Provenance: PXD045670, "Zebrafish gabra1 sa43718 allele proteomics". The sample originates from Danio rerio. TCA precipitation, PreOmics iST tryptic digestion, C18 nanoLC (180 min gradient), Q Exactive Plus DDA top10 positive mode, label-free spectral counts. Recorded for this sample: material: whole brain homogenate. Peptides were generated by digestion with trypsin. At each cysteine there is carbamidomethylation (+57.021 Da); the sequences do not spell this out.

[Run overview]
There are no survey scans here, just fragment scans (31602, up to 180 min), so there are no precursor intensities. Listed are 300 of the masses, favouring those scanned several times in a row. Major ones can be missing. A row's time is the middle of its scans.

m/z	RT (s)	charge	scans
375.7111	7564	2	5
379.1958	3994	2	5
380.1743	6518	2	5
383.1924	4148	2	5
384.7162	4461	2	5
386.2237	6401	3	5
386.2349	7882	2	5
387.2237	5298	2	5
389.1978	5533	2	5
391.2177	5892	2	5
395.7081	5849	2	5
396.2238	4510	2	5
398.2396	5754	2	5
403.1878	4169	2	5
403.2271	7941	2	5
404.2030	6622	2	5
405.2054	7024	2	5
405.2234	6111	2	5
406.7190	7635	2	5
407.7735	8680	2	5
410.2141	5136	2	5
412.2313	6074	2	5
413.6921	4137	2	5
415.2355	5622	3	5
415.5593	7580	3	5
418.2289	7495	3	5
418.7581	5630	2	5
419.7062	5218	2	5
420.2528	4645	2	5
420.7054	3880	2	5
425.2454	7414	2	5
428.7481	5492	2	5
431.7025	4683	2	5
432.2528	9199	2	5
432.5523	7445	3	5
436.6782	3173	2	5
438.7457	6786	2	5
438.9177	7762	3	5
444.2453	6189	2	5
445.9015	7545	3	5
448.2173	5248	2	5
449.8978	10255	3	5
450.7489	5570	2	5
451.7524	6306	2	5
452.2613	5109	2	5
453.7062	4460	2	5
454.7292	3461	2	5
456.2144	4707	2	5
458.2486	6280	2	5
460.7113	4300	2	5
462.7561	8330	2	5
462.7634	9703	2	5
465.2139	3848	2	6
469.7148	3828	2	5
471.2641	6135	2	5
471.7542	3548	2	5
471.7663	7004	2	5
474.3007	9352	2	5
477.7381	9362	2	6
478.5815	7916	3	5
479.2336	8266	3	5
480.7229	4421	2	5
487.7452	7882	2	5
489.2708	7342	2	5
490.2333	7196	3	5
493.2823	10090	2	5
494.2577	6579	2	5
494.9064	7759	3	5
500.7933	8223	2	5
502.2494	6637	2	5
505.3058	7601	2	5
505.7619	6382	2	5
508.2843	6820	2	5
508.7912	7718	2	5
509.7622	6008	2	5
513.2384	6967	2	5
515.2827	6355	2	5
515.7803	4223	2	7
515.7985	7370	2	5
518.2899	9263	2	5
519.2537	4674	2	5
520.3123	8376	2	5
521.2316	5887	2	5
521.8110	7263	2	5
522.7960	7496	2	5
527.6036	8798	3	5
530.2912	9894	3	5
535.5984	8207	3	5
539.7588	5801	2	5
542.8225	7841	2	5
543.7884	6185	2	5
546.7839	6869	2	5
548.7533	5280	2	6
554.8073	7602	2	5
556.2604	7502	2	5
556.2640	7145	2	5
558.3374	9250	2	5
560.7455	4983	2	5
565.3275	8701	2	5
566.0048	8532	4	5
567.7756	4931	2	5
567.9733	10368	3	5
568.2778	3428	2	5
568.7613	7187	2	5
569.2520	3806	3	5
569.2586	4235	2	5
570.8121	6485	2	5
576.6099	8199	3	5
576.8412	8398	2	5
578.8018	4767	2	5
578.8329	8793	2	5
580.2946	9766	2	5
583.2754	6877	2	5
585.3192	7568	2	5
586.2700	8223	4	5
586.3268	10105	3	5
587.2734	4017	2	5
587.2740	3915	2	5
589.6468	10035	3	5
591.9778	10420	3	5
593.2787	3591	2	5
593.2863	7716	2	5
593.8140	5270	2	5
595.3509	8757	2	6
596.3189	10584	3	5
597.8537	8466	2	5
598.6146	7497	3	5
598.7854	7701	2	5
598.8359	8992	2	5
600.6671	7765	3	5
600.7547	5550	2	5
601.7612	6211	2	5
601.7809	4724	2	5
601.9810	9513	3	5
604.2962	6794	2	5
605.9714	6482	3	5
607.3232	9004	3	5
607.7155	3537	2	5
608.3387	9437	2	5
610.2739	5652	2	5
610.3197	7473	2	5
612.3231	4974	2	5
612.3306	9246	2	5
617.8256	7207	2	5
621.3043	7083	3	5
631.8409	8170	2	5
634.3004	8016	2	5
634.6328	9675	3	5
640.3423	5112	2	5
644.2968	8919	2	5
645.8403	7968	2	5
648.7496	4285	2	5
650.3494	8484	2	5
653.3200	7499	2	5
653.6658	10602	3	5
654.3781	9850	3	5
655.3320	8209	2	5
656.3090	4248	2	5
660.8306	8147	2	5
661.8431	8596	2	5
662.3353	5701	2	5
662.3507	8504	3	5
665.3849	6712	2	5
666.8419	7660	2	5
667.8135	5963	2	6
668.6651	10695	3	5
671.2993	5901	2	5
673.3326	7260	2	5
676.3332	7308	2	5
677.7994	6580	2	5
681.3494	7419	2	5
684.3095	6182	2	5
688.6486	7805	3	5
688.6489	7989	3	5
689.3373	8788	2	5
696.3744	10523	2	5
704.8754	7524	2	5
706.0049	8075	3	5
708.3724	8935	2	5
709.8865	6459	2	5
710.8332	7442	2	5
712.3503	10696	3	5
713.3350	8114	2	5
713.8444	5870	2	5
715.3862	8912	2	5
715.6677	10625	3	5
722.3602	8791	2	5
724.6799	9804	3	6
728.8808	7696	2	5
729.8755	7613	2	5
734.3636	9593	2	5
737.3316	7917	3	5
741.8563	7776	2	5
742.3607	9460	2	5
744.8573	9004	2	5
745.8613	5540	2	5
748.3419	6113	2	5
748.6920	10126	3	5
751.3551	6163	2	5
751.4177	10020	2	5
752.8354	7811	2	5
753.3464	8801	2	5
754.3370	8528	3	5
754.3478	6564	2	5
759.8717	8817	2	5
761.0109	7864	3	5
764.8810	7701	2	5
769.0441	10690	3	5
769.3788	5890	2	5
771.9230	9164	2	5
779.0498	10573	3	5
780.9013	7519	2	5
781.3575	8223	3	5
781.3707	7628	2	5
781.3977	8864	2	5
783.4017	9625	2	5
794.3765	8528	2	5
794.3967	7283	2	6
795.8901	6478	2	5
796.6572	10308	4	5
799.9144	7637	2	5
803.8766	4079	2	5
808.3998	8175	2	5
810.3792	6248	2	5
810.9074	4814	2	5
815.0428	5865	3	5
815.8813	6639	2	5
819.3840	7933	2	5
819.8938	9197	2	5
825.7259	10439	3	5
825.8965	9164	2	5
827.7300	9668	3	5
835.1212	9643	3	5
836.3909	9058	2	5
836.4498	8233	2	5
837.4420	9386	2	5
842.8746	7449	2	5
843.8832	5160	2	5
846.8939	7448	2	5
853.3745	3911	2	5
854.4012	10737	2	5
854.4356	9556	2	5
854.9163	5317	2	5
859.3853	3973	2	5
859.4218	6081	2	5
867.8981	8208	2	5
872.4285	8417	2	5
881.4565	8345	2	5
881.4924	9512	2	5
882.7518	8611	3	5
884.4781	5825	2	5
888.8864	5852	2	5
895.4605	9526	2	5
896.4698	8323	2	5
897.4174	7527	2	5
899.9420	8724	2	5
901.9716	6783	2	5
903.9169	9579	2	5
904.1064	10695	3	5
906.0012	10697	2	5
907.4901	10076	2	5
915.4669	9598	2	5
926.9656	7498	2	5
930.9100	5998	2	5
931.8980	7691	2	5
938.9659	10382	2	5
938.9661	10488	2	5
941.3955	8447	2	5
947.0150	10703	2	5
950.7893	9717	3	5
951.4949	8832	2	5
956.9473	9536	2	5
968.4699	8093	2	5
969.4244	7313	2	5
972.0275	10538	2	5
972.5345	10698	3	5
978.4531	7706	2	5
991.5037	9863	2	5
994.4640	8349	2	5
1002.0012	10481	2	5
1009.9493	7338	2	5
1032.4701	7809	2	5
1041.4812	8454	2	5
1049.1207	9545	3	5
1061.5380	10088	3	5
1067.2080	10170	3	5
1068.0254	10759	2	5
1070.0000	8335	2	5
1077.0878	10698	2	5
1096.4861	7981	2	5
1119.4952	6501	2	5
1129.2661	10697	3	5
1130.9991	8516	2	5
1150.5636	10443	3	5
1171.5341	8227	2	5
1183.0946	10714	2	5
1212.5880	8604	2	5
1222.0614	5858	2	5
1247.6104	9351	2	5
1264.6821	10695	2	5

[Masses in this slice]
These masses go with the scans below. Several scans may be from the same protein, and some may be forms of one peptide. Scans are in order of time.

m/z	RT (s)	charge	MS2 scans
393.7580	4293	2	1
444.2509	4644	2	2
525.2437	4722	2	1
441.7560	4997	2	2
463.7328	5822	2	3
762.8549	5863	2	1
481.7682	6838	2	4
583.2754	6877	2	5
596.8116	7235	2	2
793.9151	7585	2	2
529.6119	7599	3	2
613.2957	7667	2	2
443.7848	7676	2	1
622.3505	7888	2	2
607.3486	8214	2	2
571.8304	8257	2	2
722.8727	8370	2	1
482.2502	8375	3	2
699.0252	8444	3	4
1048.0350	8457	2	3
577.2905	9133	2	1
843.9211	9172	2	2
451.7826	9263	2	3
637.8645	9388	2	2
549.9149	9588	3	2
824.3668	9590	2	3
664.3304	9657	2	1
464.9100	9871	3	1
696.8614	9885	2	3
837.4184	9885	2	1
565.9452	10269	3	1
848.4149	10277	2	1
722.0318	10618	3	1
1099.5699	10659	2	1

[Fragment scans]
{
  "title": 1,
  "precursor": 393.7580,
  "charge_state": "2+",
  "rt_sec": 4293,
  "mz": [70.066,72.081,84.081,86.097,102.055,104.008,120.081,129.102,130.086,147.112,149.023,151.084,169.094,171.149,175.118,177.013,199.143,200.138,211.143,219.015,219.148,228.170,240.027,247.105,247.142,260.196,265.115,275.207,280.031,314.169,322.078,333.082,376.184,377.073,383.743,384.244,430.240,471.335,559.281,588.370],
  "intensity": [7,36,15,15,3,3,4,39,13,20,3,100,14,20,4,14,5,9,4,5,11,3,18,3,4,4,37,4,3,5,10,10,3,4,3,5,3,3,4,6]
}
Assignment: VVDVVKK (98%)
Interpreted peaks:
147.112 → y1
275.207 → y2
588.370 → y5
199.143 → b2
314.169 → b3
129.102 → y1-H2O
130.086 → y1-NH3
171.149 → a2
72.081 → imm(V)
84.081 → imm(K-NH3)

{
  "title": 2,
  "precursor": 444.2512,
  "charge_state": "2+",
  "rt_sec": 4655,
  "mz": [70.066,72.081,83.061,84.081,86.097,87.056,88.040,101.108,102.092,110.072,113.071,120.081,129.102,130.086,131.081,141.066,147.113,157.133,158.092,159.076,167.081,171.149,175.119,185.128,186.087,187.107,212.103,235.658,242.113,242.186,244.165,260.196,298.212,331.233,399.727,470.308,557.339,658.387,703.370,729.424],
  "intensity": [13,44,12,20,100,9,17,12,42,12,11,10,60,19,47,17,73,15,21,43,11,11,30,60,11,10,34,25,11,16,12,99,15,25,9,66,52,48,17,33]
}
Assignment: ASATSPVVR (99%)
Interpreted peaks:
175.119 → y1
470.308 → y4
235.658 → y4++
557.339 → y5
658.387 → y6
729.424 → y7
159.076 → b2
158.092 → y1-NH3
399.727 → y8-H2O++
141.066 → b2-H2O
212.103 → b3-H2O
131.081 → a2
70.066 → imm(P)
72.081 → imm(V)

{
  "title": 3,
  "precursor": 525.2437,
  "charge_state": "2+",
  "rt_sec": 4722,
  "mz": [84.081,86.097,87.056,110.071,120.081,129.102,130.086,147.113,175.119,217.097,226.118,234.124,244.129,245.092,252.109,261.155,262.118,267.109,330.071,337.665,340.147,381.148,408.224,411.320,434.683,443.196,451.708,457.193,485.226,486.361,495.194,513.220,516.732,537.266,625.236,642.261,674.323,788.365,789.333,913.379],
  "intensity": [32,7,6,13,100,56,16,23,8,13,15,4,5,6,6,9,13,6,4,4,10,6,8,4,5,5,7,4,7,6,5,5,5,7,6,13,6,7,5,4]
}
Assignment: FNNHEFNK (99%)
Interpreted peaks:
147.113 → y1
261.155 → y2
408.224 → y3
537.266 → y4
674.323 → y5
337.665 → y5++
788.365 → y6
451.708 → y7++
262.118 → b2
513.220 → b4
642.261 → b5
789.333 → b6
129.102 → y1-H2O
130.086 → y1-NH3
244.129 → y2-NH3
443.196 → y7-NH3++
245.092 → b2-NH3
625.236 → b5-NH3
234.124 → a2
485.226 → a4
516.732 → p-NH3++
252.109 → NH internal
267.109 → HE internal
381.148 → NHE internal
495.194 → NNHE internal
84.081 → imm(K-NH3)
87.056 → imm(N)
110.071 → imm(H)
120.081 → imm(F)

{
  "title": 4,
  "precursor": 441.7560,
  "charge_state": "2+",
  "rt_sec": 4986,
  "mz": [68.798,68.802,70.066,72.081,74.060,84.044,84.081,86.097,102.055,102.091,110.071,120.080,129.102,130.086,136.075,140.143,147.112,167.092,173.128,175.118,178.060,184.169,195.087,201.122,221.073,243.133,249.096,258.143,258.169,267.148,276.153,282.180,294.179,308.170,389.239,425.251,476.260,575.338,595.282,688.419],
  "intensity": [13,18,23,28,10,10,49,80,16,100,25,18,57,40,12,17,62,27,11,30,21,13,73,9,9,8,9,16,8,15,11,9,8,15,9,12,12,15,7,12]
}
Assignment: GHISVLEK (99%)
Interpreted peaks:
147.112 → y1
276.153 → y2
389.239 → y3
575.338 → y5
688.419 → y6
195.087 → b2
308.170 → b3
129.102 → y1-H2O
130.086 → y1-NH3
258.143 → y2-H2O
476.260 → b5-H2O
167.092 → a2
173.128 → IS-CO internal
201.122 → IS internal
243.133 → LE internal
72.081 → imm(V)
84.044 → imm(E-H2O)
84.081 → imm(K-NH3)
86.097 → imm(L/I)
102.055 → imm(E)
110.071 → imm(H)

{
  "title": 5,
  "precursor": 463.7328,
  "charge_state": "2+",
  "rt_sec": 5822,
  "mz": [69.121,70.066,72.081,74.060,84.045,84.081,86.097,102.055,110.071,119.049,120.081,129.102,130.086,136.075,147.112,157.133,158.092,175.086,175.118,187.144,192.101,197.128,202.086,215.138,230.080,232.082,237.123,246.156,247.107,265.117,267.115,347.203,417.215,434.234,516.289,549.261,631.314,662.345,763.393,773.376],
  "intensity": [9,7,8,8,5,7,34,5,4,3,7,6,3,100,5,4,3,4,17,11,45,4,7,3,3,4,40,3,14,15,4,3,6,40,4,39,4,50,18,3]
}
Assignment: YTLDSTAR (99%)
Interpreted peaks:
175.118 → y1
246.156 → y2
347.203 → y3
434.234 → y4
549.261 → y5
662.345 → y6
763.393 → y7
265.117 → b2
158.092 → y1-NH3
247.107 → b2-H2O
237.123 → a2
187.144 → TL-CO internal
197.128 → TL-H2O internal
215.138 → TL internal
74.060 → imm(T)
86.097 → imm(L/I)
136.075 → imm(Y)

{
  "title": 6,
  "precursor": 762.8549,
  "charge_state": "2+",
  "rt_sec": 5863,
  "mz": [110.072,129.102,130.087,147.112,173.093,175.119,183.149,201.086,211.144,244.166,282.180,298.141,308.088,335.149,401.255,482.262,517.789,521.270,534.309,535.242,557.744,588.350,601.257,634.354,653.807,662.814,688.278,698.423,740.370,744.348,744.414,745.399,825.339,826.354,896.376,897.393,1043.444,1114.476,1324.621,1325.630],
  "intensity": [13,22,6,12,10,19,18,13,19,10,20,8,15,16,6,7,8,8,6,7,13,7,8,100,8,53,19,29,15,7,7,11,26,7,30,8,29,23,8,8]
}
Assignment: AEPLAFAHSHECR (99%)
Interpreted peaks:
175.119 → y1
335.149 → y2
601.257 → y4
688.278 → y5
825.339 → y6
896.376 → y7
1043.444 → y8
1114.476 → y9
557.744 → y9++
1324.621 → y11
662.814 → y11++
201.086 → b2
298.141 → b3
482.262 → b5
653.807 → y11-H2O++
173.093 → a2
183.149 → PL-CO internal
211.144 → PL internal
282.180 → PLA internal
110.072 → imm(H)
1325.630 → y11 isotope

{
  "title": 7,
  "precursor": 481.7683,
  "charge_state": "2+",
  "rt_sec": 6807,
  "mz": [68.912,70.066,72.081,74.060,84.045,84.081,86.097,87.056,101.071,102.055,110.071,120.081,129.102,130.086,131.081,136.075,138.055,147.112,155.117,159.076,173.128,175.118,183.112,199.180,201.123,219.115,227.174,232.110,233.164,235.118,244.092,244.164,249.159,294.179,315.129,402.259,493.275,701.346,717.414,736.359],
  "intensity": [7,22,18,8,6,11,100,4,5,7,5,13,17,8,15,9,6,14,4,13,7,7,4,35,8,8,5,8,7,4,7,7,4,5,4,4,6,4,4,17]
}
Assignment: LINEAQFK (99%)
Interpreted peaks:
147.112 → y1
294.179 → y2
493.275 → y4
736.359 → y6
227.174 → b2
129.102 → y1-H2O
130.086 → y1-NH3
199.180 → a2
244.092 → NE internal
315.129 → NEA internal
84.045 → imm(E-H2O)
84.081 → imm(K-NH3)
86.097 → imm(L/I)
87.056 → imm(N)
101.071 → imm(Q)
102.055 → imm(E)
120.081 → imm(F)

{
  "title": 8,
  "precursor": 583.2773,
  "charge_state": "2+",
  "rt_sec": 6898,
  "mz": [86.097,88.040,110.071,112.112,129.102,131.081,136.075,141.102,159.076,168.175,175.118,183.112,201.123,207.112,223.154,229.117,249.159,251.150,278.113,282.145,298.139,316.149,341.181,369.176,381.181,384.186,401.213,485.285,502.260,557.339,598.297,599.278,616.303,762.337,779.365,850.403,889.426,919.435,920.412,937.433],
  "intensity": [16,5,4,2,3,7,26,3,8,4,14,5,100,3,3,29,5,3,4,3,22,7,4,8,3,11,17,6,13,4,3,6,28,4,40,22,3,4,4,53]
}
Assignment: DLSAYNTPER (99%)
Interpreted peaks:
175.118 → y1
401.213 → y3
502.260 → y4
616.303 → y5
779.365 → y6
850.403 → y7
937.433 → y8
229.117 → b2
316.149 → b3
384.186 → y3-NH3
598.297 → y5-H2O
599.278 → y5-NH3
762.337 → y6-NH3
381.181 → y6-H2O++
920.412 → y8-NH3
298.139 → b3-H2O
369.176 → b4-H2O
88.040 → a1
201.123 → a2
131.081 → SA-CO internal
159.076 → SA internal
278.113 → YN internal
86.097 → imm(L/I)
136.075 → imm(Y)

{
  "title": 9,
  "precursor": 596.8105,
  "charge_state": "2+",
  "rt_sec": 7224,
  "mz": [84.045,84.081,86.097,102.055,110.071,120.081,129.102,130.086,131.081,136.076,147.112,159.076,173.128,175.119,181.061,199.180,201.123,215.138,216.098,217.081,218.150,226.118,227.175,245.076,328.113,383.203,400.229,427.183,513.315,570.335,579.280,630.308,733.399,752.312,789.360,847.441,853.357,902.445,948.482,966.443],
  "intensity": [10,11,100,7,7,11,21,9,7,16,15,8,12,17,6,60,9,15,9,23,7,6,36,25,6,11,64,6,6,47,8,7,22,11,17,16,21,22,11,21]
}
Assignment: LLLTM(ox)EEEAK (99%)
Interpreted peaks:
147.112 → y1
218.150 → y2
752.312 → y6
853.357 → y7
427.183 → y7++
966.443 → y8
227.175 → b2
129.102 → y1-H2O
130.086 → y1-NH3
201.123 → y2-NH3
789.360 → y7-CH4SO
902.445 → y8-CH4SO
570.335 → b5-H2O
199.180 → a2
215.138 → LT internal
84.045 → imm(E-H2O)
84.081 → imm(K-NH3)
86.097 → imm(L/I)
102.055 → imm(E)
Probably mixed in: DETNYGIPQR, charge 2, m/z 596.78; its peaks: y1 175.119, b2 245.076, y3 400.229, y4 513.315, y6 733.399, y7 847.441, y8 948.482

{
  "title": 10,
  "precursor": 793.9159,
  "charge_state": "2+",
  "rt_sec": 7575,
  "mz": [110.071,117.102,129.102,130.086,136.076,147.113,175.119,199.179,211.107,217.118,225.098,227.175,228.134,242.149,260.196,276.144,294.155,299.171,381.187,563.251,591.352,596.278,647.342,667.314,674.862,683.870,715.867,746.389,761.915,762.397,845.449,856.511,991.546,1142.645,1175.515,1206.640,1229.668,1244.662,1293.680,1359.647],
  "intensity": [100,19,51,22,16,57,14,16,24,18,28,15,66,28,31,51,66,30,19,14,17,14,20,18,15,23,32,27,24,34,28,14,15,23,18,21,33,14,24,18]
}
Assignment: GVHSSQATLDM(ox)ALLK (99%)
Interpreted peaks:
147.113 → y1
260.196 → y2
591.352 → y5
991.546 → y9
1206.640 → y11
1293.680 → y12
647.342 → y12++
715.867 → y13++
294.155 → b3
381.187 → b4
596.278 → b6
667.314 → b7
130.086 → y1-NH3
856.511 → y8-CH4SO
1142.645 → y11-CH4SO
1229.668 → y12-CH4SO
683.870 → y13-CH4SO++
276.144 → b3-H2O
563.251 → b11-H2O++
129.102 → a2
761.915 → p-CH4SO++
199.179 → LL-CO internal
225.098 → HS internal
227.175 → LL internal
110.071 → imm(H)

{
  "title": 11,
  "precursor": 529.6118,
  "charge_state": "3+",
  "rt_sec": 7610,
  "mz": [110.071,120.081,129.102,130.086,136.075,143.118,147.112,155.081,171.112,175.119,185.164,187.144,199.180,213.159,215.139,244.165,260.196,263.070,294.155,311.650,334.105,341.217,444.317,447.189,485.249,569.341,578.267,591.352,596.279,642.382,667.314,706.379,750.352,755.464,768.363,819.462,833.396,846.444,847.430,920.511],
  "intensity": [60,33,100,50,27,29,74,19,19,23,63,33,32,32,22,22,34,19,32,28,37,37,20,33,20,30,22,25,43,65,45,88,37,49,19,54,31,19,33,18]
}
Same neutral mass as scan 10, in a different charge state. Shared peaks include that scan's b3, b6, b7, y1, y2 and y5.
Assignment: GVHSSQATLDM(ox)ALLK (99%)
Interpreted peaks:
147.112 → y1
260.196 → y2
187.144 → y3++
444.317 → y4
591.352 → y5
706.379 → y6
819.462 → y7
920.511 → y8
294.155 → b3
596.279 → b6
667.314 → b7
768.363 → b8
130.086 → y1-NH3
642.382 → y6-CH4SO
755.464 → y7-CH4SO
578.267 → b6-H2O
750.352 → b8-H2O
129.102 → a2
215.139 → TL internal
263.070 → DM(ox) internal
334.105 → DM(ox)A internal
447.189 → LDM(ox)A internal
110.071 → imm(H)

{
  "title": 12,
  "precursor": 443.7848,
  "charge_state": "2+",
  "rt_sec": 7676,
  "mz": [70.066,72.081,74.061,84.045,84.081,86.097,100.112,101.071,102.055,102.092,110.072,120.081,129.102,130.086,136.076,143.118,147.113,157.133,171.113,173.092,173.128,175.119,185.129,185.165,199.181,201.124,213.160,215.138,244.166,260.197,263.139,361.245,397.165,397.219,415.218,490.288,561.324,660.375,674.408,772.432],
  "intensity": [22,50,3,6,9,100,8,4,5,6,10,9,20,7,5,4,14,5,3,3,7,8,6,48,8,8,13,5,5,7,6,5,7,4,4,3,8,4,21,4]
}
Assignment: VILAETLK (99%)
Interpreted peaks:
147.113 → y1
260.197 → y2
361.245 → y3
490.288 → y4
561.324 → y5
674.408 → y6
213.160 → b2
129.102 → y1-H2O
130.086 → y1-NH3
185.165 → a2
157.133 → LA-CO internal
185.129 → LA internal
215.138 → TL internal
415.218 → LAET internal
72.081 → imm(V)
74.061 → imm(T)
84.045 → imm(E-H2O)
84.081 → imm(K-NH3)
86.097 → imm(L/I)
102.055 → imm(E)

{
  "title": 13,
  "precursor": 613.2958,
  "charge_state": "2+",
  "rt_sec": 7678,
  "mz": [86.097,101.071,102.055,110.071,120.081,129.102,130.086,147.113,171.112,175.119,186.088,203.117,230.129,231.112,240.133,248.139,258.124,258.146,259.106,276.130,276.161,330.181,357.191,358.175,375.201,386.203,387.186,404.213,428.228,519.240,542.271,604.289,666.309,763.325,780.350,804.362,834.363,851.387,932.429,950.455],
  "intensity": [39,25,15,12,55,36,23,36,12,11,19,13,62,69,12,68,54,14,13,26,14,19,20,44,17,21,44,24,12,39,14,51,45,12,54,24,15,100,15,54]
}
Assignment: QFVANFDQEK (99%)
Interpreted peaks:
147.113 → y1
404.213 → y3
519.240 → y4
666.309 → y5
780.350 → y6
851.387 → y7
276.130 → b2
375.201 → b3
129.102 → y1-H2O
130.086 → y1-NH3
258.146 → y2-H2O
386.203 → y3-H2O
387.186 → y3-NH3
763.325 → y6-NH3
834.363 → y7-NH3
258.124 → b2-H2O
259.106 → b2-NH3
357.191 → b3-H2O
358.175 → b3-NH3
428.228 → b4-H2O
542.271 → b5-H2O
804.362 → b7-H2O
932.429 → b8-H2O
101.071 → a1
248.139 → a2
604.289 → p-H2O++
171.112 → VA internal
186.088 → AN internal
102.055 → imm(E)
120.081 → imm(F)

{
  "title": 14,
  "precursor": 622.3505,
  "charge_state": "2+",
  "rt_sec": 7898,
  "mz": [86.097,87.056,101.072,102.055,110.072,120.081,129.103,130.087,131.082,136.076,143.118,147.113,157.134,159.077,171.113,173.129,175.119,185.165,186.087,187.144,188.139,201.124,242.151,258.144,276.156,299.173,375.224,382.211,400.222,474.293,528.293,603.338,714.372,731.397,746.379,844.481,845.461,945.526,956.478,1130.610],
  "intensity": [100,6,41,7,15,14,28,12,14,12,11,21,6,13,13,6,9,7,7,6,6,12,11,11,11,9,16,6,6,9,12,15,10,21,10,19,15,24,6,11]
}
Assignment: LGQTLQEVVEK (99%)
Interpreted peaks:
147.113 → y1
276.156 → y2
375.224 → y3
474.293 → y4
603.338 → y5
731.397 → y6
844.481 → y7
945.526 → y8
1130.610 → y10
171.113 → b2
299.173 → b3
400.222 → b4
129.103 → y1-H2O
130.087 → y1-NH3
258.144 → y2-H2O
714.372 → y6-NH3
528.293 → y9-H2O++
382.211 → b4-H2O
143.118 → a2
186.087 → GQ internal
242.151 → LQ internal
86.097 → imm(L/I)
101.072 → imm(Q)
102.055 → imm(E)

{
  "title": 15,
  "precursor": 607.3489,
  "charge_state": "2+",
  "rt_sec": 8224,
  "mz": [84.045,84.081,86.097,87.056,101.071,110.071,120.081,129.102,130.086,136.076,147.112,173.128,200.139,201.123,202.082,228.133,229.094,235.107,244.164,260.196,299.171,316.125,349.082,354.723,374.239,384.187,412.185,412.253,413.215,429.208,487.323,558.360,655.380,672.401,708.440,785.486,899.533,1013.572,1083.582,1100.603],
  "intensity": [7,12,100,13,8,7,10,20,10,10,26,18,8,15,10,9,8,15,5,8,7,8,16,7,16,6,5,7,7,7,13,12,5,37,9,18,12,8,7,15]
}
Assignment: ISNNLNALNIK (99%)
Interpreted peaks:
147.112 → y1
260.196 → y2
374.239 → y3
487.323 → y4
558.360 → y5
672.401 → y6
785.486 → y7
899.533 → y8
1013.572 → y9
1100.603 → y10
201.123 → b2
429.208 → b4
129.102 → y1-H2O
130.086 → y1-NH3
655.380 → y6-NH3
1083.582 → y10-NH3
412.185 → b4-NH3
173.128 → a2
200.139 → NL-CO internal
202.082 → SN internal
228.133 → NL internal
229.094 → NN internal
299.171 → LNA internal
316.125 → SNN internal
412.253 → LNAL internal
413.215 → NLNA internal
84.081 → imm(K-NH3)
86.097 → imm(L/I)
87.056 → imm(N)

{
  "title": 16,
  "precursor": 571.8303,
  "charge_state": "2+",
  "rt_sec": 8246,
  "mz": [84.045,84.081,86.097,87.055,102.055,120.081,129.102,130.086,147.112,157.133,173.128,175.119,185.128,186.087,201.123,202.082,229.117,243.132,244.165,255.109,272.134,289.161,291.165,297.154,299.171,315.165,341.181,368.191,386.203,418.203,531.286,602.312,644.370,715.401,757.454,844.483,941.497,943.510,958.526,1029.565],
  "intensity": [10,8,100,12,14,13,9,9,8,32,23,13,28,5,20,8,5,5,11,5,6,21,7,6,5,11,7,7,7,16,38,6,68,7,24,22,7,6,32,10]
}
Assignment: LANSLLLENR (99%)
Interpreted peaks:
175.119 → y1
289.161 → y2
418.203 → y3
531.286 → y4
644.370 → y5
757.454 → y6
844.483 → y7
958.526 → y8
1029.565 → y9
185.128 → b2
299.171 → b3
386.203 → b4
272.134 → y2-NH3
941.497 → y8-NH3
368.191 → b4-H2O
157.133 → a2
173.128 → SL-CO internal
186.087 → AN internal
201.123 → SL internal
202.082 → NS internal
243.132 → LE internal
297.154 → NSL-H2O internal
315.165 → NSL internal
84.045 → imm(E-H2O)
86.097 → imm(L/I)
87.055 → imm(N)
102.055 → imm(E)

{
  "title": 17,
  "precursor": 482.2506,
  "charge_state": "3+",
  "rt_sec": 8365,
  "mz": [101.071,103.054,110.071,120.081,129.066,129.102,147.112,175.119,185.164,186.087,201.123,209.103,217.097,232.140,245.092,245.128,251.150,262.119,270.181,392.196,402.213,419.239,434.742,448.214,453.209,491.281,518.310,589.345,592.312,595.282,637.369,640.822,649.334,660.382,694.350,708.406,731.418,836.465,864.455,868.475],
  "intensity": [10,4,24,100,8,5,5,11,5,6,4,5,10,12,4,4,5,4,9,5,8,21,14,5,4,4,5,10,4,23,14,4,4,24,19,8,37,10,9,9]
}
Assignment: FNSDLHAAAVPFR (99%)
Interpreted peaks:
175.119 → y1
419.239 → y3
518.310 → y4
589.345 → y5
660.382 → y6
731.418 → y7
868.475 → y8
434.742 → y8++
491.281 → y9++
592.312 → y11++
649.334 → y12++
262.119 → b2
402.213 → y3-NH3
640.822 → y12-NH3++
245.092 → b2-NH3
209.103 → HA internal
245.128 → PF internal
251.150 → LH internal
453.209 → SDLH internal
110.071 → imm(H)
120.081 → imm(F)
Probably mixed in: VGLVFTDGR, charge 2, m/z 482.27; its peaks: y2 232.140, b3 270.181, y4 448.214, y5 595.282, y6 694.350, y8 864.455

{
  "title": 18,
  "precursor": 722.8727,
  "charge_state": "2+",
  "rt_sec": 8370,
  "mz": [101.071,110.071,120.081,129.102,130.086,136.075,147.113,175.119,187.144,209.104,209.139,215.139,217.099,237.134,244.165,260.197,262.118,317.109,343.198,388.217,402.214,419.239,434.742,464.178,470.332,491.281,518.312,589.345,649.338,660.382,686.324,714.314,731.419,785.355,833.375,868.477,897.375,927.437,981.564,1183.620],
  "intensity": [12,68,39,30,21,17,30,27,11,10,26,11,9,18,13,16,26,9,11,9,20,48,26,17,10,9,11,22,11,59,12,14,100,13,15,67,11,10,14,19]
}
Same neutral mass as scan 17, at another charge and at about the same time. Shared peaks include scan 17's y4, y5, y6, y7, y8, y8++, y9++ and y12++.
Assignment: FNSDLHAAAVPFR (99%)
Interpreted peaks:
175.119 → y1
419.239 → y3
518.312 → y4
589.345 → y5
660.382 → y6
731.419 → y7
868.477 → y8
434.742 → y8++
981.564 → y9
491.281 → y9++
1183.620 → y11
649.338 → y12++
262.118 → b2
464.178 → b4
714.314 → b6
785.355 → b7
927.437 → b9
402.214 → y3-NH3
686.324 → a6
209.104 → HA internal
317.109 → NSD internal
110.071 → imm(H)
120.081 → imm(F)

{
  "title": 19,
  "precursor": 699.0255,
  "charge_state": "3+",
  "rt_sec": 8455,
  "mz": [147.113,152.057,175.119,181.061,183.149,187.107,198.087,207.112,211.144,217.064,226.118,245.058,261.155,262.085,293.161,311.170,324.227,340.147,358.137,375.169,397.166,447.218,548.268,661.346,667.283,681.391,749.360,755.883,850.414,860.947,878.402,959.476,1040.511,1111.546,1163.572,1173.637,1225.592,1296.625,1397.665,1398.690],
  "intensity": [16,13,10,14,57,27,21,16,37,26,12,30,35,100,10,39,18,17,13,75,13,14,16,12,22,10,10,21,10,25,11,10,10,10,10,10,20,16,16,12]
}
Assignment: M(ox)NLPILTANANHQLTADNK (99%)
Interpreted peaks:
147.113 → y1
261.155 → y2
447.218 → y4
548.268 → y5
661.346 → y6
1040.511 → y9
1111.546 → y10
1225.592 → y11
1296.625 → y12
1397.665 → y13
755.883 → y14++
860.947 → y16++
262.085 → b2
375.169 → b3
198.087 → b2-CH4SO
245.058 → b2-NH3
311.170 → b3-CH4SO
183.149 → LP-CO internal
211.144 → LP internal
324.227 → LPI internal

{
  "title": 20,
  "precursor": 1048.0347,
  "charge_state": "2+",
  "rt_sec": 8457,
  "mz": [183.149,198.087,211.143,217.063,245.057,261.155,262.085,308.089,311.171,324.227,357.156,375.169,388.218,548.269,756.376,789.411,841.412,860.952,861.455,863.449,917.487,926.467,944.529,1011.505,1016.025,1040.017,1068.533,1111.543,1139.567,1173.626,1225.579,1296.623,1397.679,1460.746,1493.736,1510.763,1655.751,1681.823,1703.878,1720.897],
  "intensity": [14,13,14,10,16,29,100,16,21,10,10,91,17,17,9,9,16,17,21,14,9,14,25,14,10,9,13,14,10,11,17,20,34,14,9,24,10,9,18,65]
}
The same neutral mass as scan 19, at another charge and at about the same time. Recurring here: that scan's b3, y2, y5, y10, y11, y12, y13 and y16++.
Assignment: M(ox)NLPILTANANHQLTADNK (99%)
Interpreted peaks:
261.155 → y2
548.269 → y5
789.411 → y7
926.467 → y8
1111.543 → y10
1225.579 → y11
1296.623 → y12
1397.679 → y13
1510.763 → y14
1720.897 → y16
860.952 → y16++
917.487 → y17++
262.085 → b2
375.169 → b3
1493.736 → y14-NH3
1703.878 → y16-NH3
198.087 → b2-CH4SO
245.057 → b2-NH3
311.171 → b3-CH4SO
357.156 → b3-H2O
183.149 → LP-CO internal
211.143 → LP internal
324.227 → LPI internal
861.455 → y16++ isotope

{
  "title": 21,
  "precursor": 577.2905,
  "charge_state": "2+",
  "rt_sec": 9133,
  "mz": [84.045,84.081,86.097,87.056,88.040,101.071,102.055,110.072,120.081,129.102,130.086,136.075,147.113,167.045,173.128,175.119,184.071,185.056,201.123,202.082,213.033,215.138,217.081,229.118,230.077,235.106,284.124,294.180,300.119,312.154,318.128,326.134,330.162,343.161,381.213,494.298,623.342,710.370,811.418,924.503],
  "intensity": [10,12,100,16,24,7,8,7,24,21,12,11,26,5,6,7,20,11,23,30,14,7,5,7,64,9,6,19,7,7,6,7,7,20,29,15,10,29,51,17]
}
Assignment: NDLTSELSFK (99%)
Interpreted peaks:
147.113 → y1
294.180 → y2
381.213 → y3
494.298 → y4
623.342 → y5
710.370 → y6
811.418 → y7
924.503 → y8
230.077 → b2
343.161 → b3
129.102 → y1-H2O
130.086 → y1-NH3
326.134 → b3-NH3
87.056 → a1
202.082 → a2
173.128 → LS-CO internal
201.123 → LS internal
215.138 → LT internal
217.081 → SE internal
229.118 → DL internal
235.106 → SF internal
300.119 → TSE-H2O internal
318.128 → TSE internal
84.045 → imm(E-H2O)
84.081 → imm(K-NH3)
86.097 → imm(L/I)
88.040 → imm(D)
102.055 → imm(E)
120.081 → imm(F)

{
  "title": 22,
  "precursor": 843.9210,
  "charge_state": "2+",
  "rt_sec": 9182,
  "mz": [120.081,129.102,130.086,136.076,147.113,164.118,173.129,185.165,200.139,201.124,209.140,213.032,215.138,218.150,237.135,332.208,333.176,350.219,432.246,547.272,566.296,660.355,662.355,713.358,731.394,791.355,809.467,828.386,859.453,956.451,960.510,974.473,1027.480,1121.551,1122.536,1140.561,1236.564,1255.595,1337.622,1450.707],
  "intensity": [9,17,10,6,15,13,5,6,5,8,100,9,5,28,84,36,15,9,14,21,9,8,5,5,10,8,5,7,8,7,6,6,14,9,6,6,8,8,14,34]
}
Assignment: HVLTDFDQAIDVDAK (99%)
Interpreted peaks:
147.113 → y1
218.150 → y2
333.176 → y3
432.246 → y4
547.272 → y5
660.355 → y6
731.394 → y7
859.453 → y8
974.473 → y9
1121.551 → y10
1236.564 → y11
1337.622 → y12
1450.707 → y13
237.135 → b2
350.219 → b3
566.296 → b5
713.358 → b6
828.386 → b7
956.451 → b8
1027.480 → b9
1140.561 → b10
1255.595 → b11
129.102 → y1-H2O
130.086 → y1-NH3
200.139 → y2-H2O
201.124 → y2-NH3
332.208 → b3-H2O
209.140 → a2
215.138 → LT internal
120.081 → imm(F)

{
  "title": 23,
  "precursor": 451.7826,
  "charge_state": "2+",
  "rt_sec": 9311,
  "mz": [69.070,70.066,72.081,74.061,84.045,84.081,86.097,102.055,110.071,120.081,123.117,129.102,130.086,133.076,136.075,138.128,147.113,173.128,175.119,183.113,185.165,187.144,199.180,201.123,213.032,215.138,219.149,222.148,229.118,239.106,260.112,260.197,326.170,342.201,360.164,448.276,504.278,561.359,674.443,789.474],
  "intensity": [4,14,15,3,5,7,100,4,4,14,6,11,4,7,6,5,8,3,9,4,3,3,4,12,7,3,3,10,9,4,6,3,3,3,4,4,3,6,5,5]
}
Assignment: IDILSTIK (99%)
Interpreted peaks:
147.113 → y1
260.197 → y2
448.276 → y4
561.359 → y5
674.443 → y6
789.474 → y7
229.118 → b2
342.201 → b3
129.102 → y1-H2O
130.086 → y1-NH3
201.123 → a2
187.144 → TI-CO internal
215.138 → TI internal
74.061 → imm(T)
84.081 → imm(K-NH3)
86.097 → imm(L/I)

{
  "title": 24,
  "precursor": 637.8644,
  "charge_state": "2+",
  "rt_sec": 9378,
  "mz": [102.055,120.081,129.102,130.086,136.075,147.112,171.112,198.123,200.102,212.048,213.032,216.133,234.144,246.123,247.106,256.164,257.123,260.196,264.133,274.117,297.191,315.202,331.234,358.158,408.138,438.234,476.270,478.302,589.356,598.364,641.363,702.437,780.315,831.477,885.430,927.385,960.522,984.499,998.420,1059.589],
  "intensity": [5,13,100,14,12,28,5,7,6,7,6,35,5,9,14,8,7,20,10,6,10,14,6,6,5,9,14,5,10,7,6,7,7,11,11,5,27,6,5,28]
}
Assignment: SKVEEILSELK (99%)
Interpreted peaks:
147.112 → y1
260.196 → y2
476.270 → y4
589.356 → y5
702.437 → y6
831.477 → y7
960.522 → y8
1059.589 → y9
216.133 → b2
315.202 → b3
129.102 → y1-H2O
130.086 → y1-NH3
198.123 → b2-H2O
297.191 → b3-H2O
358.158 → VEE internal
102.055 → imm(E)

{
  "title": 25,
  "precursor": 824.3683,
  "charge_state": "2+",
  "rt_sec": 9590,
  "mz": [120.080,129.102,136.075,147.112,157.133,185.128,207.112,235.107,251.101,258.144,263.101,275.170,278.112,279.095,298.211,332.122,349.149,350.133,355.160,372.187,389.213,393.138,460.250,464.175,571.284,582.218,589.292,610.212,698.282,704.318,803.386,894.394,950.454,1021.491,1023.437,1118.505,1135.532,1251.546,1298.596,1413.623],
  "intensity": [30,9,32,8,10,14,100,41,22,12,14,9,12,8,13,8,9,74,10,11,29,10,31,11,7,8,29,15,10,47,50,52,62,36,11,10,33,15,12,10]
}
Assignment: SFDYNAFVDEANQK (99%)
Interpreted peaks:
147.112 → y1
275.170 → y2
389.213 → y3
460.250 → y4
589.292 → y5
704.318 → y6
803.386 → y7
950.454 → y8
1021.491 → y9
1135.532 → y10
1298.596 → y11
1413.623 → y12
235.107 → b2
350.133 → b3
698.282 → b6
129.102 → y1-H2O
258.144 → y2-NH3
372.187 → y3-NH3
571.284 → y5-H2O
1118.505 → y10-NH3
332.122 → b3-H2O
610.212 → b5-NH3
207.112 → a2
251.101 → DY-CO internal
263.101 → FD internal
278.112 → YN internal
279.095 → DY internal
349.149 → YNA internal
393.138 → DYN internal
464.175 → DYNA internal
120.080 → imm(F)
136.075 → imm(Y)

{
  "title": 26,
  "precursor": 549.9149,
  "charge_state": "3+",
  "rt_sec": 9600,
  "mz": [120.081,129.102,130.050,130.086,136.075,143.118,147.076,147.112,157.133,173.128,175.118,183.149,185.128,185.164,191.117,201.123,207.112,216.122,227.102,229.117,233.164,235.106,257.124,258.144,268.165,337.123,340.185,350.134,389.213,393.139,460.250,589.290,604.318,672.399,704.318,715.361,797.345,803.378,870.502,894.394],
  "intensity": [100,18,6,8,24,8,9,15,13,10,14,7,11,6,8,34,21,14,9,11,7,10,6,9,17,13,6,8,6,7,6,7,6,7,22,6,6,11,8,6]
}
Same neutral mass as scan 25, in a different charge state and at about the same time. Shared peaks include that scan's b2, b3, y1, y3, y4, y5, y6 and y7.
Assignment: SFDYNAFVDEANQK (99%)
Interpreted peaks:
147.112 → y1
389.213 → y3
460.250 → y4
589.290 → y5
704.318 → y6
803.378 → y7
235.106 → b2
350.134 → b3
129.102 → y1-H2O
130.086 → y1-NH3
258.144 → y2-NH3
207.112 → a2
393.139 → DYN internal
120.081 → imm(F)
136.075 → imm(Y)

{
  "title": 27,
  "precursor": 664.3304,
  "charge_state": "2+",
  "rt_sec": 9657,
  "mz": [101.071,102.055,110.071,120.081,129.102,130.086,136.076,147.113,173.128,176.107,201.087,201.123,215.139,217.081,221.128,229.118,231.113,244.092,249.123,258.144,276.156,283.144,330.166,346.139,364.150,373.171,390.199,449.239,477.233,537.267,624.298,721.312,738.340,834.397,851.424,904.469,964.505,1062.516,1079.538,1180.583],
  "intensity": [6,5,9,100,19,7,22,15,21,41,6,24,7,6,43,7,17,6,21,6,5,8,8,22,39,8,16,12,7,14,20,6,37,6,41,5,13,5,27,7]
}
Assignment: FTDILNSFNEK (99%)
Interpreted peaks:
147.113 → y1
276.156 → y2
390.199 → y3
537.267 → y4
624.298 → y5
738.340 → y6
851.424 → y7
964.505 → y8
1079.538 → y9
1180.583 → y10
249.123 → b2
364.150 → b3
477.233 → b4
129.102 → y1-H2O
130.086 → y1-NH3
258.144 → y2-H2O
373.171 → y3-NH3
721.312 → y6-NH3
834.397 → y7-NH3
1062.516 → y9-NH3
231.113 → b2-H2O
346.139 → b3-H2O
221.128 → a2
449.239 → a4
201.123 → DI-CO internal
217.081 → TD internal
229.118 → DI internal
244.092 → NE internal
330.166 → TDI internal
102.055 → imm(E)
120.081 → imm(F)

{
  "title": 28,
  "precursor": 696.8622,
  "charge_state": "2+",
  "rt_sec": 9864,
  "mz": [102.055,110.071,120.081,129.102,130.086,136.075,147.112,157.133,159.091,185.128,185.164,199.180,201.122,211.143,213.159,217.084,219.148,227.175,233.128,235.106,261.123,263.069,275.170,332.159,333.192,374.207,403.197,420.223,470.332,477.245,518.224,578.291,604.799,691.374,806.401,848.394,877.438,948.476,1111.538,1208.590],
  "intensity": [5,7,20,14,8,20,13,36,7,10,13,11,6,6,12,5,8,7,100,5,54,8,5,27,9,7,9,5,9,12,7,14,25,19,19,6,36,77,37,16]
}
Assignment: ALPYAADLTGSWK (99%)
Interpreted peaks:
147.112 → y1
333.192 → y2
420.223 → y3
477.245 → y4
578.291 → y5
691.374 → y6
806.401 → y7
877.438 → y8
948.476 → y9
1111.538 → y10
1208.590 → y11
604.799 → y11++
185.128 → b2
129.102 → y1-H2O
130.086 → y1-NH3
403.197 → y3-NH3
157.133 → a2
211.143 → LP internal
233.128 → PY-CO internal
235.106 → YA internal
261.123 → PY internal
332.159 → PYA internal
374.207 → LPY internal
518.224 → PYAAD internal
136.075 → imm(Y)
159.091 → imm(W)

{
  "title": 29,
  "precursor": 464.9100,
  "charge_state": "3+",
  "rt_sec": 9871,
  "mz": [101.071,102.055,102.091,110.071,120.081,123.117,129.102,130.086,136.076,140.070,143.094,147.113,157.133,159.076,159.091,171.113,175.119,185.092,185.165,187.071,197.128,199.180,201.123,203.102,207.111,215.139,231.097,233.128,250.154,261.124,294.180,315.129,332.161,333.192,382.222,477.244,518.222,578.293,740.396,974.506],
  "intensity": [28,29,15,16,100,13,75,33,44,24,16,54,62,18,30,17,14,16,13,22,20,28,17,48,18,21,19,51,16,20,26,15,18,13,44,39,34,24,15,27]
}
Same neutral mass as scan 28, in a different charge state and at about the same time. Shared peaks include that scan's y1, y2, y4 and y5.
Assignment: ALPYAADLTGSWK (90%)
Interpreted peaks:
147.113 → y1
333.192 → y2
477.244 → y4
578.293 → y5
129.102 → y1-H2O
130.086 → y1-NH3
157.133 → a2
332.161 → PYA internal
518.222 → PYAAD internal
136.076 → imm(Y)
159.091 → imm(W)

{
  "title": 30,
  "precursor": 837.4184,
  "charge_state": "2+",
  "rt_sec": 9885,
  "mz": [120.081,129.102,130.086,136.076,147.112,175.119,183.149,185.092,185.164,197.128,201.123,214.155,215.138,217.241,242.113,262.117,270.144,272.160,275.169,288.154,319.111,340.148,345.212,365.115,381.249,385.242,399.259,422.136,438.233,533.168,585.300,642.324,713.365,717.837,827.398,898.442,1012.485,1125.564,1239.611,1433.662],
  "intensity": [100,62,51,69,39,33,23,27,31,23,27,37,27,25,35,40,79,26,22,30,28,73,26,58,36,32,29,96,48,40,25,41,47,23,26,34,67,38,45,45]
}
Assignment: SSIFNLNANAGFYQK (99%)
Interpreted peaks:
147.112 → y1
275.169 → y2
438.233 → y3
585.300 → y4
642.324 → y5
713.365 → y6
827.398 → y7
898.442 → y8
1012.485 → y9
1125.564 → y10
1239.611 → y11
288.154 → b3
129.102 → y1-H2O
130.086 → y1-NH3
270.144 → b3-H2O
201.123 → SI internal
262.117 → FN internal
120.081 → imm(F)
136.076 → imm(Y)

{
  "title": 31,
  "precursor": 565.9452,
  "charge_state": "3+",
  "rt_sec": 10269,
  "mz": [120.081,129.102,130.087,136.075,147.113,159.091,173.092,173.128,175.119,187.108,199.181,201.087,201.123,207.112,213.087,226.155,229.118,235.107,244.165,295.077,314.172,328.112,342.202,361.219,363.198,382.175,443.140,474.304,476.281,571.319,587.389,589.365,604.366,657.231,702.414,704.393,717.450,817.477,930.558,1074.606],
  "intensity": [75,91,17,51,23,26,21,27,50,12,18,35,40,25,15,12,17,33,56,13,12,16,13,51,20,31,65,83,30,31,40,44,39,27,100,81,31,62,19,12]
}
Assignment: YAFAPDDDVDILSVR (99%)
Interpreted peaks:
175.119 → y1
361.219 → y3
474.304 → y4
587.389 → y5
702.414 → y6
235.107 → b2
382.175 → b3
207.112 → a2
328.112 → PDD internal
342.202 → DIL internal
443.140 → PDDD internal
657.231 → PDDDVD internal
120.081 → imm(F)
136.075 → imm(Y)
Probably mixed in: EAILDLITSR, charge 2, m/z 565.82; its peaks: b2 201.087, b3 314.172, y3 363.198, y4 476.281, y5 589.365, y6 704.393, y7 817.477, y8 930.558

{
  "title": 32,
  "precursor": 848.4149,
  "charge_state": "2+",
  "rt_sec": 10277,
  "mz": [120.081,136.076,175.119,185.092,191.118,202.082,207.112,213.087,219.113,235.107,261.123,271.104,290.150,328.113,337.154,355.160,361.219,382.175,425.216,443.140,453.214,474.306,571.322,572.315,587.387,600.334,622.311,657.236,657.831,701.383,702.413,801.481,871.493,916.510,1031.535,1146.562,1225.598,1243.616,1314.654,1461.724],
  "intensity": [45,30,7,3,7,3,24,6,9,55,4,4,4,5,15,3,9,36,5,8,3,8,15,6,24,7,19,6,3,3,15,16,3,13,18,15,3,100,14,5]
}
The same neutral mass as scan 31, at another charge and at about the same time. The peaks in common include scan 31's b2, b3, y1, y3, y4, y5 and y6.
Assignment: YAFAPDDDVDILSVR (99%)
Interpreted peaks:
175.119 → y1
361.219 → y3
474.306 → y4
587.387 → y5
702.413 → y6
801.481 → y7
916.510 → y8
1031.535 → y9
1146.562 → y10
1243.616 → y11
622.311 → y11++
1314.654 → y12
657.831 → y12++
1461.724 → y13
235.107 → b2
382.175 → b3
453.214 → b4
1225.598 → y11-H2O
207.112 → a2
425.216 → a4
185.092 → PD-CO internal
191.118 → AF-CO internal
213.087 → PD internal
219.113 → AF internal
290.150 → AFA internal
328.113 → PDD internal
443.140 → PDDD internal
657.236 → PDDDVD internal
120.081 → imm(F)
136.076 → imm(Y)

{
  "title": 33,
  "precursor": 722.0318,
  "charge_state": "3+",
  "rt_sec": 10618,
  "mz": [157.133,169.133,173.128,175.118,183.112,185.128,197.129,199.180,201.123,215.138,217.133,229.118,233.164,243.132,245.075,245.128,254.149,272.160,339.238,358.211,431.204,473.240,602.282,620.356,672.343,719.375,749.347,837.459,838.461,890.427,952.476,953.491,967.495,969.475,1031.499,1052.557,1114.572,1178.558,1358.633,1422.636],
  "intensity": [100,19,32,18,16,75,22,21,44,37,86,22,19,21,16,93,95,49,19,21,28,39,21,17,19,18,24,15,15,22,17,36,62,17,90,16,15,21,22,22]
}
Assignment: ALSLPFIDEFPFDLQHM(ox)K (90%)
Interpreted peaks:
431.204 → y3
672.343 → y5
1031.499 → y8
1178.558 → y9
1422.636 → y11
890.427 → y14++
185.128 → b2
272.160 → b3
967.495 → y8-CH4SO
1114.572 → y9-CH4SO
1358.633 → y11-CH4SO
254.149 → b3-H2O
157.133 → a2
358.211 → LPF internal
473.240 → PFID internal
602.282 → PFIDE internal
749.347 → PFIDEF internal

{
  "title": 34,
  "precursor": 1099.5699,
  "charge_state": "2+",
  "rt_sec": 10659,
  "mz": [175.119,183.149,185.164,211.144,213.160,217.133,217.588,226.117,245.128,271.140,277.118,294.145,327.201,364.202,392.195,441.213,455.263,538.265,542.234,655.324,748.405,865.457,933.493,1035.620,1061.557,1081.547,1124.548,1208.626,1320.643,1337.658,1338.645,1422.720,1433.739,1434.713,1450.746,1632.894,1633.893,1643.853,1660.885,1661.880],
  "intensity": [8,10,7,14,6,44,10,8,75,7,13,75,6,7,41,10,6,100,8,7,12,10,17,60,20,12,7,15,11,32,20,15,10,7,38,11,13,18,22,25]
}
Assignment: VLNANNGIHQFELPLPFFQ (99%)
Interpreted peaks:
294.145 → y2
441.213 → y3
538.265 → y4
748.405 → y6
213.160 → b2
327.201 → b3
933.493 → b9
1061.557 → b10
1208.626 → b11
1337.658 → b12
1450.746 → b13
1660.885 → b15
277.118 → y2-NH3
1320.643 → b12-NH3
1433.739 → b13-NH3
1643.853 → b15-NH3
185.164 → a2
1632.894 → a15
183.149 → LP-CO internal
211.144 → LP internal
217.133 → PF-CO internal
245.128 → PF internal
392.195 → PFF internal
455.263 → PLPF internal
542.234 → HQFE internal
1633.893 → a15 isotope
1661.880 → b15 isotope

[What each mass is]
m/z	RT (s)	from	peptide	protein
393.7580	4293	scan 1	VVDVVKK	apobb.1
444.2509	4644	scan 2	ASATSPVVR	apobb.1
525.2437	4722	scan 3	FNNHEFNK	apobb.1
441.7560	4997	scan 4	GHISVLEK	apobb.1
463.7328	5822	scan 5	YTLDSTAR	apobb.1
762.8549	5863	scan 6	AEPLAFAHSHECR	apobb.1
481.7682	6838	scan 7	LINEAQFK	apobb.1
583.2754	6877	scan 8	DLSAYNTPER	apobb.1
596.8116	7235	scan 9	LLLTM(ox)EEEAK	apobb.1
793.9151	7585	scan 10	GVHSSQATLDM(ox)ALLK	apobb.1
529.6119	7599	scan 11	GVHSSQATLDM(ox)ALLK	apobb.1
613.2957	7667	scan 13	QFVANFDQEK	apobb.1
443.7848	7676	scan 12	VILAETLK	apobb.1
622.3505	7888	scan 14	LGQTLQEVVEK	apobb.1
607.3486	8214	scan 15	ISNNLNALNIK	apobb.1
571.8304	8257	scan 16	LANSLLLENR	apobb.1
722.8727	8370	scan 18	FNSDLHAAAVPFR	apobb.1
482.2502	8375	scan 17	FNSDLHAAAVPFR	apobb.1
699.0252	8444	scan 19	M(ox)NLPILTANANHQLTADNK	apobb.1
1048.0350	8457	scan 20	M(ox)NLPILTANANHQLTADNK	apobb.1
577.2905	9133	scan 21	NDLTSELSFK	apobb.1
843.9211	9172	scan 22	HVLTDFDQAIDVDAK	apobb.1
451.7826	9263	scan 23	IDILSTIK	apobb.1
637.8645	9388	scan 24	SKVEEILSELK	apobb.1
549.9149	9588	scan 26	SFDYNAFVDEANQK	apobb.1
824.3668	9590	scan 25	SFDYNAFVDEANQK	apobb.1
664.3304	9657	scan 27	FTDILNSFNEK	apobb.1
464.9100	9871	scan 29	ALPYAADLTGSWK	apobb.1
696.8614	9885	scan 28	ALPYAADLTGSWK	apobb.1
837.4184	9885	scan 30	SSIFNLNANAGFYQK	apobb.1
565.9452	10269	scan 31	YAFAPDDDVDILSVR	apobb.1
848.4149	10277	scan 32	YAFAPDDDVDILSVR	apobb.1
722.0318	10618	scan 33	ALSLPFIDEFPFDLQHM(ox)K	apobb.1
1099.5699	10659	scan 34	VLNANNGIHQFELPLPFFQ	apobb.1

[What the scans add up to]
- Scans 1, 2, 3, 4, 5, 6, 7, 8, 9, 10, 11, 12, 13, 14, 15, 16, 17, 18, 19, 20, 21, 22, 23, 24, 25, 26, 27, 28, 29, 30, 31, 32, 33 and 34: 28 peptides of Apolipoprotein Bb, tandem duplicate 1 isoform X1 (apobb.1, A0A8M2B7H0). These scans cover residues 1683-1714, 1778-1790, 1821-1833, 1873-1890, 1930-1947, 2057-2067, 2112-2132, 2270-2283, 2330-2336, 2619-2626, 2635-2642, 2730-2747, 2972-2986, 2992-3016, 3052-3061, 3090-3108, 3243-3257, 3293-3300, 3325-3333, 3436-3450, 3652-3662 and 3721-3739 of its 3739 residues.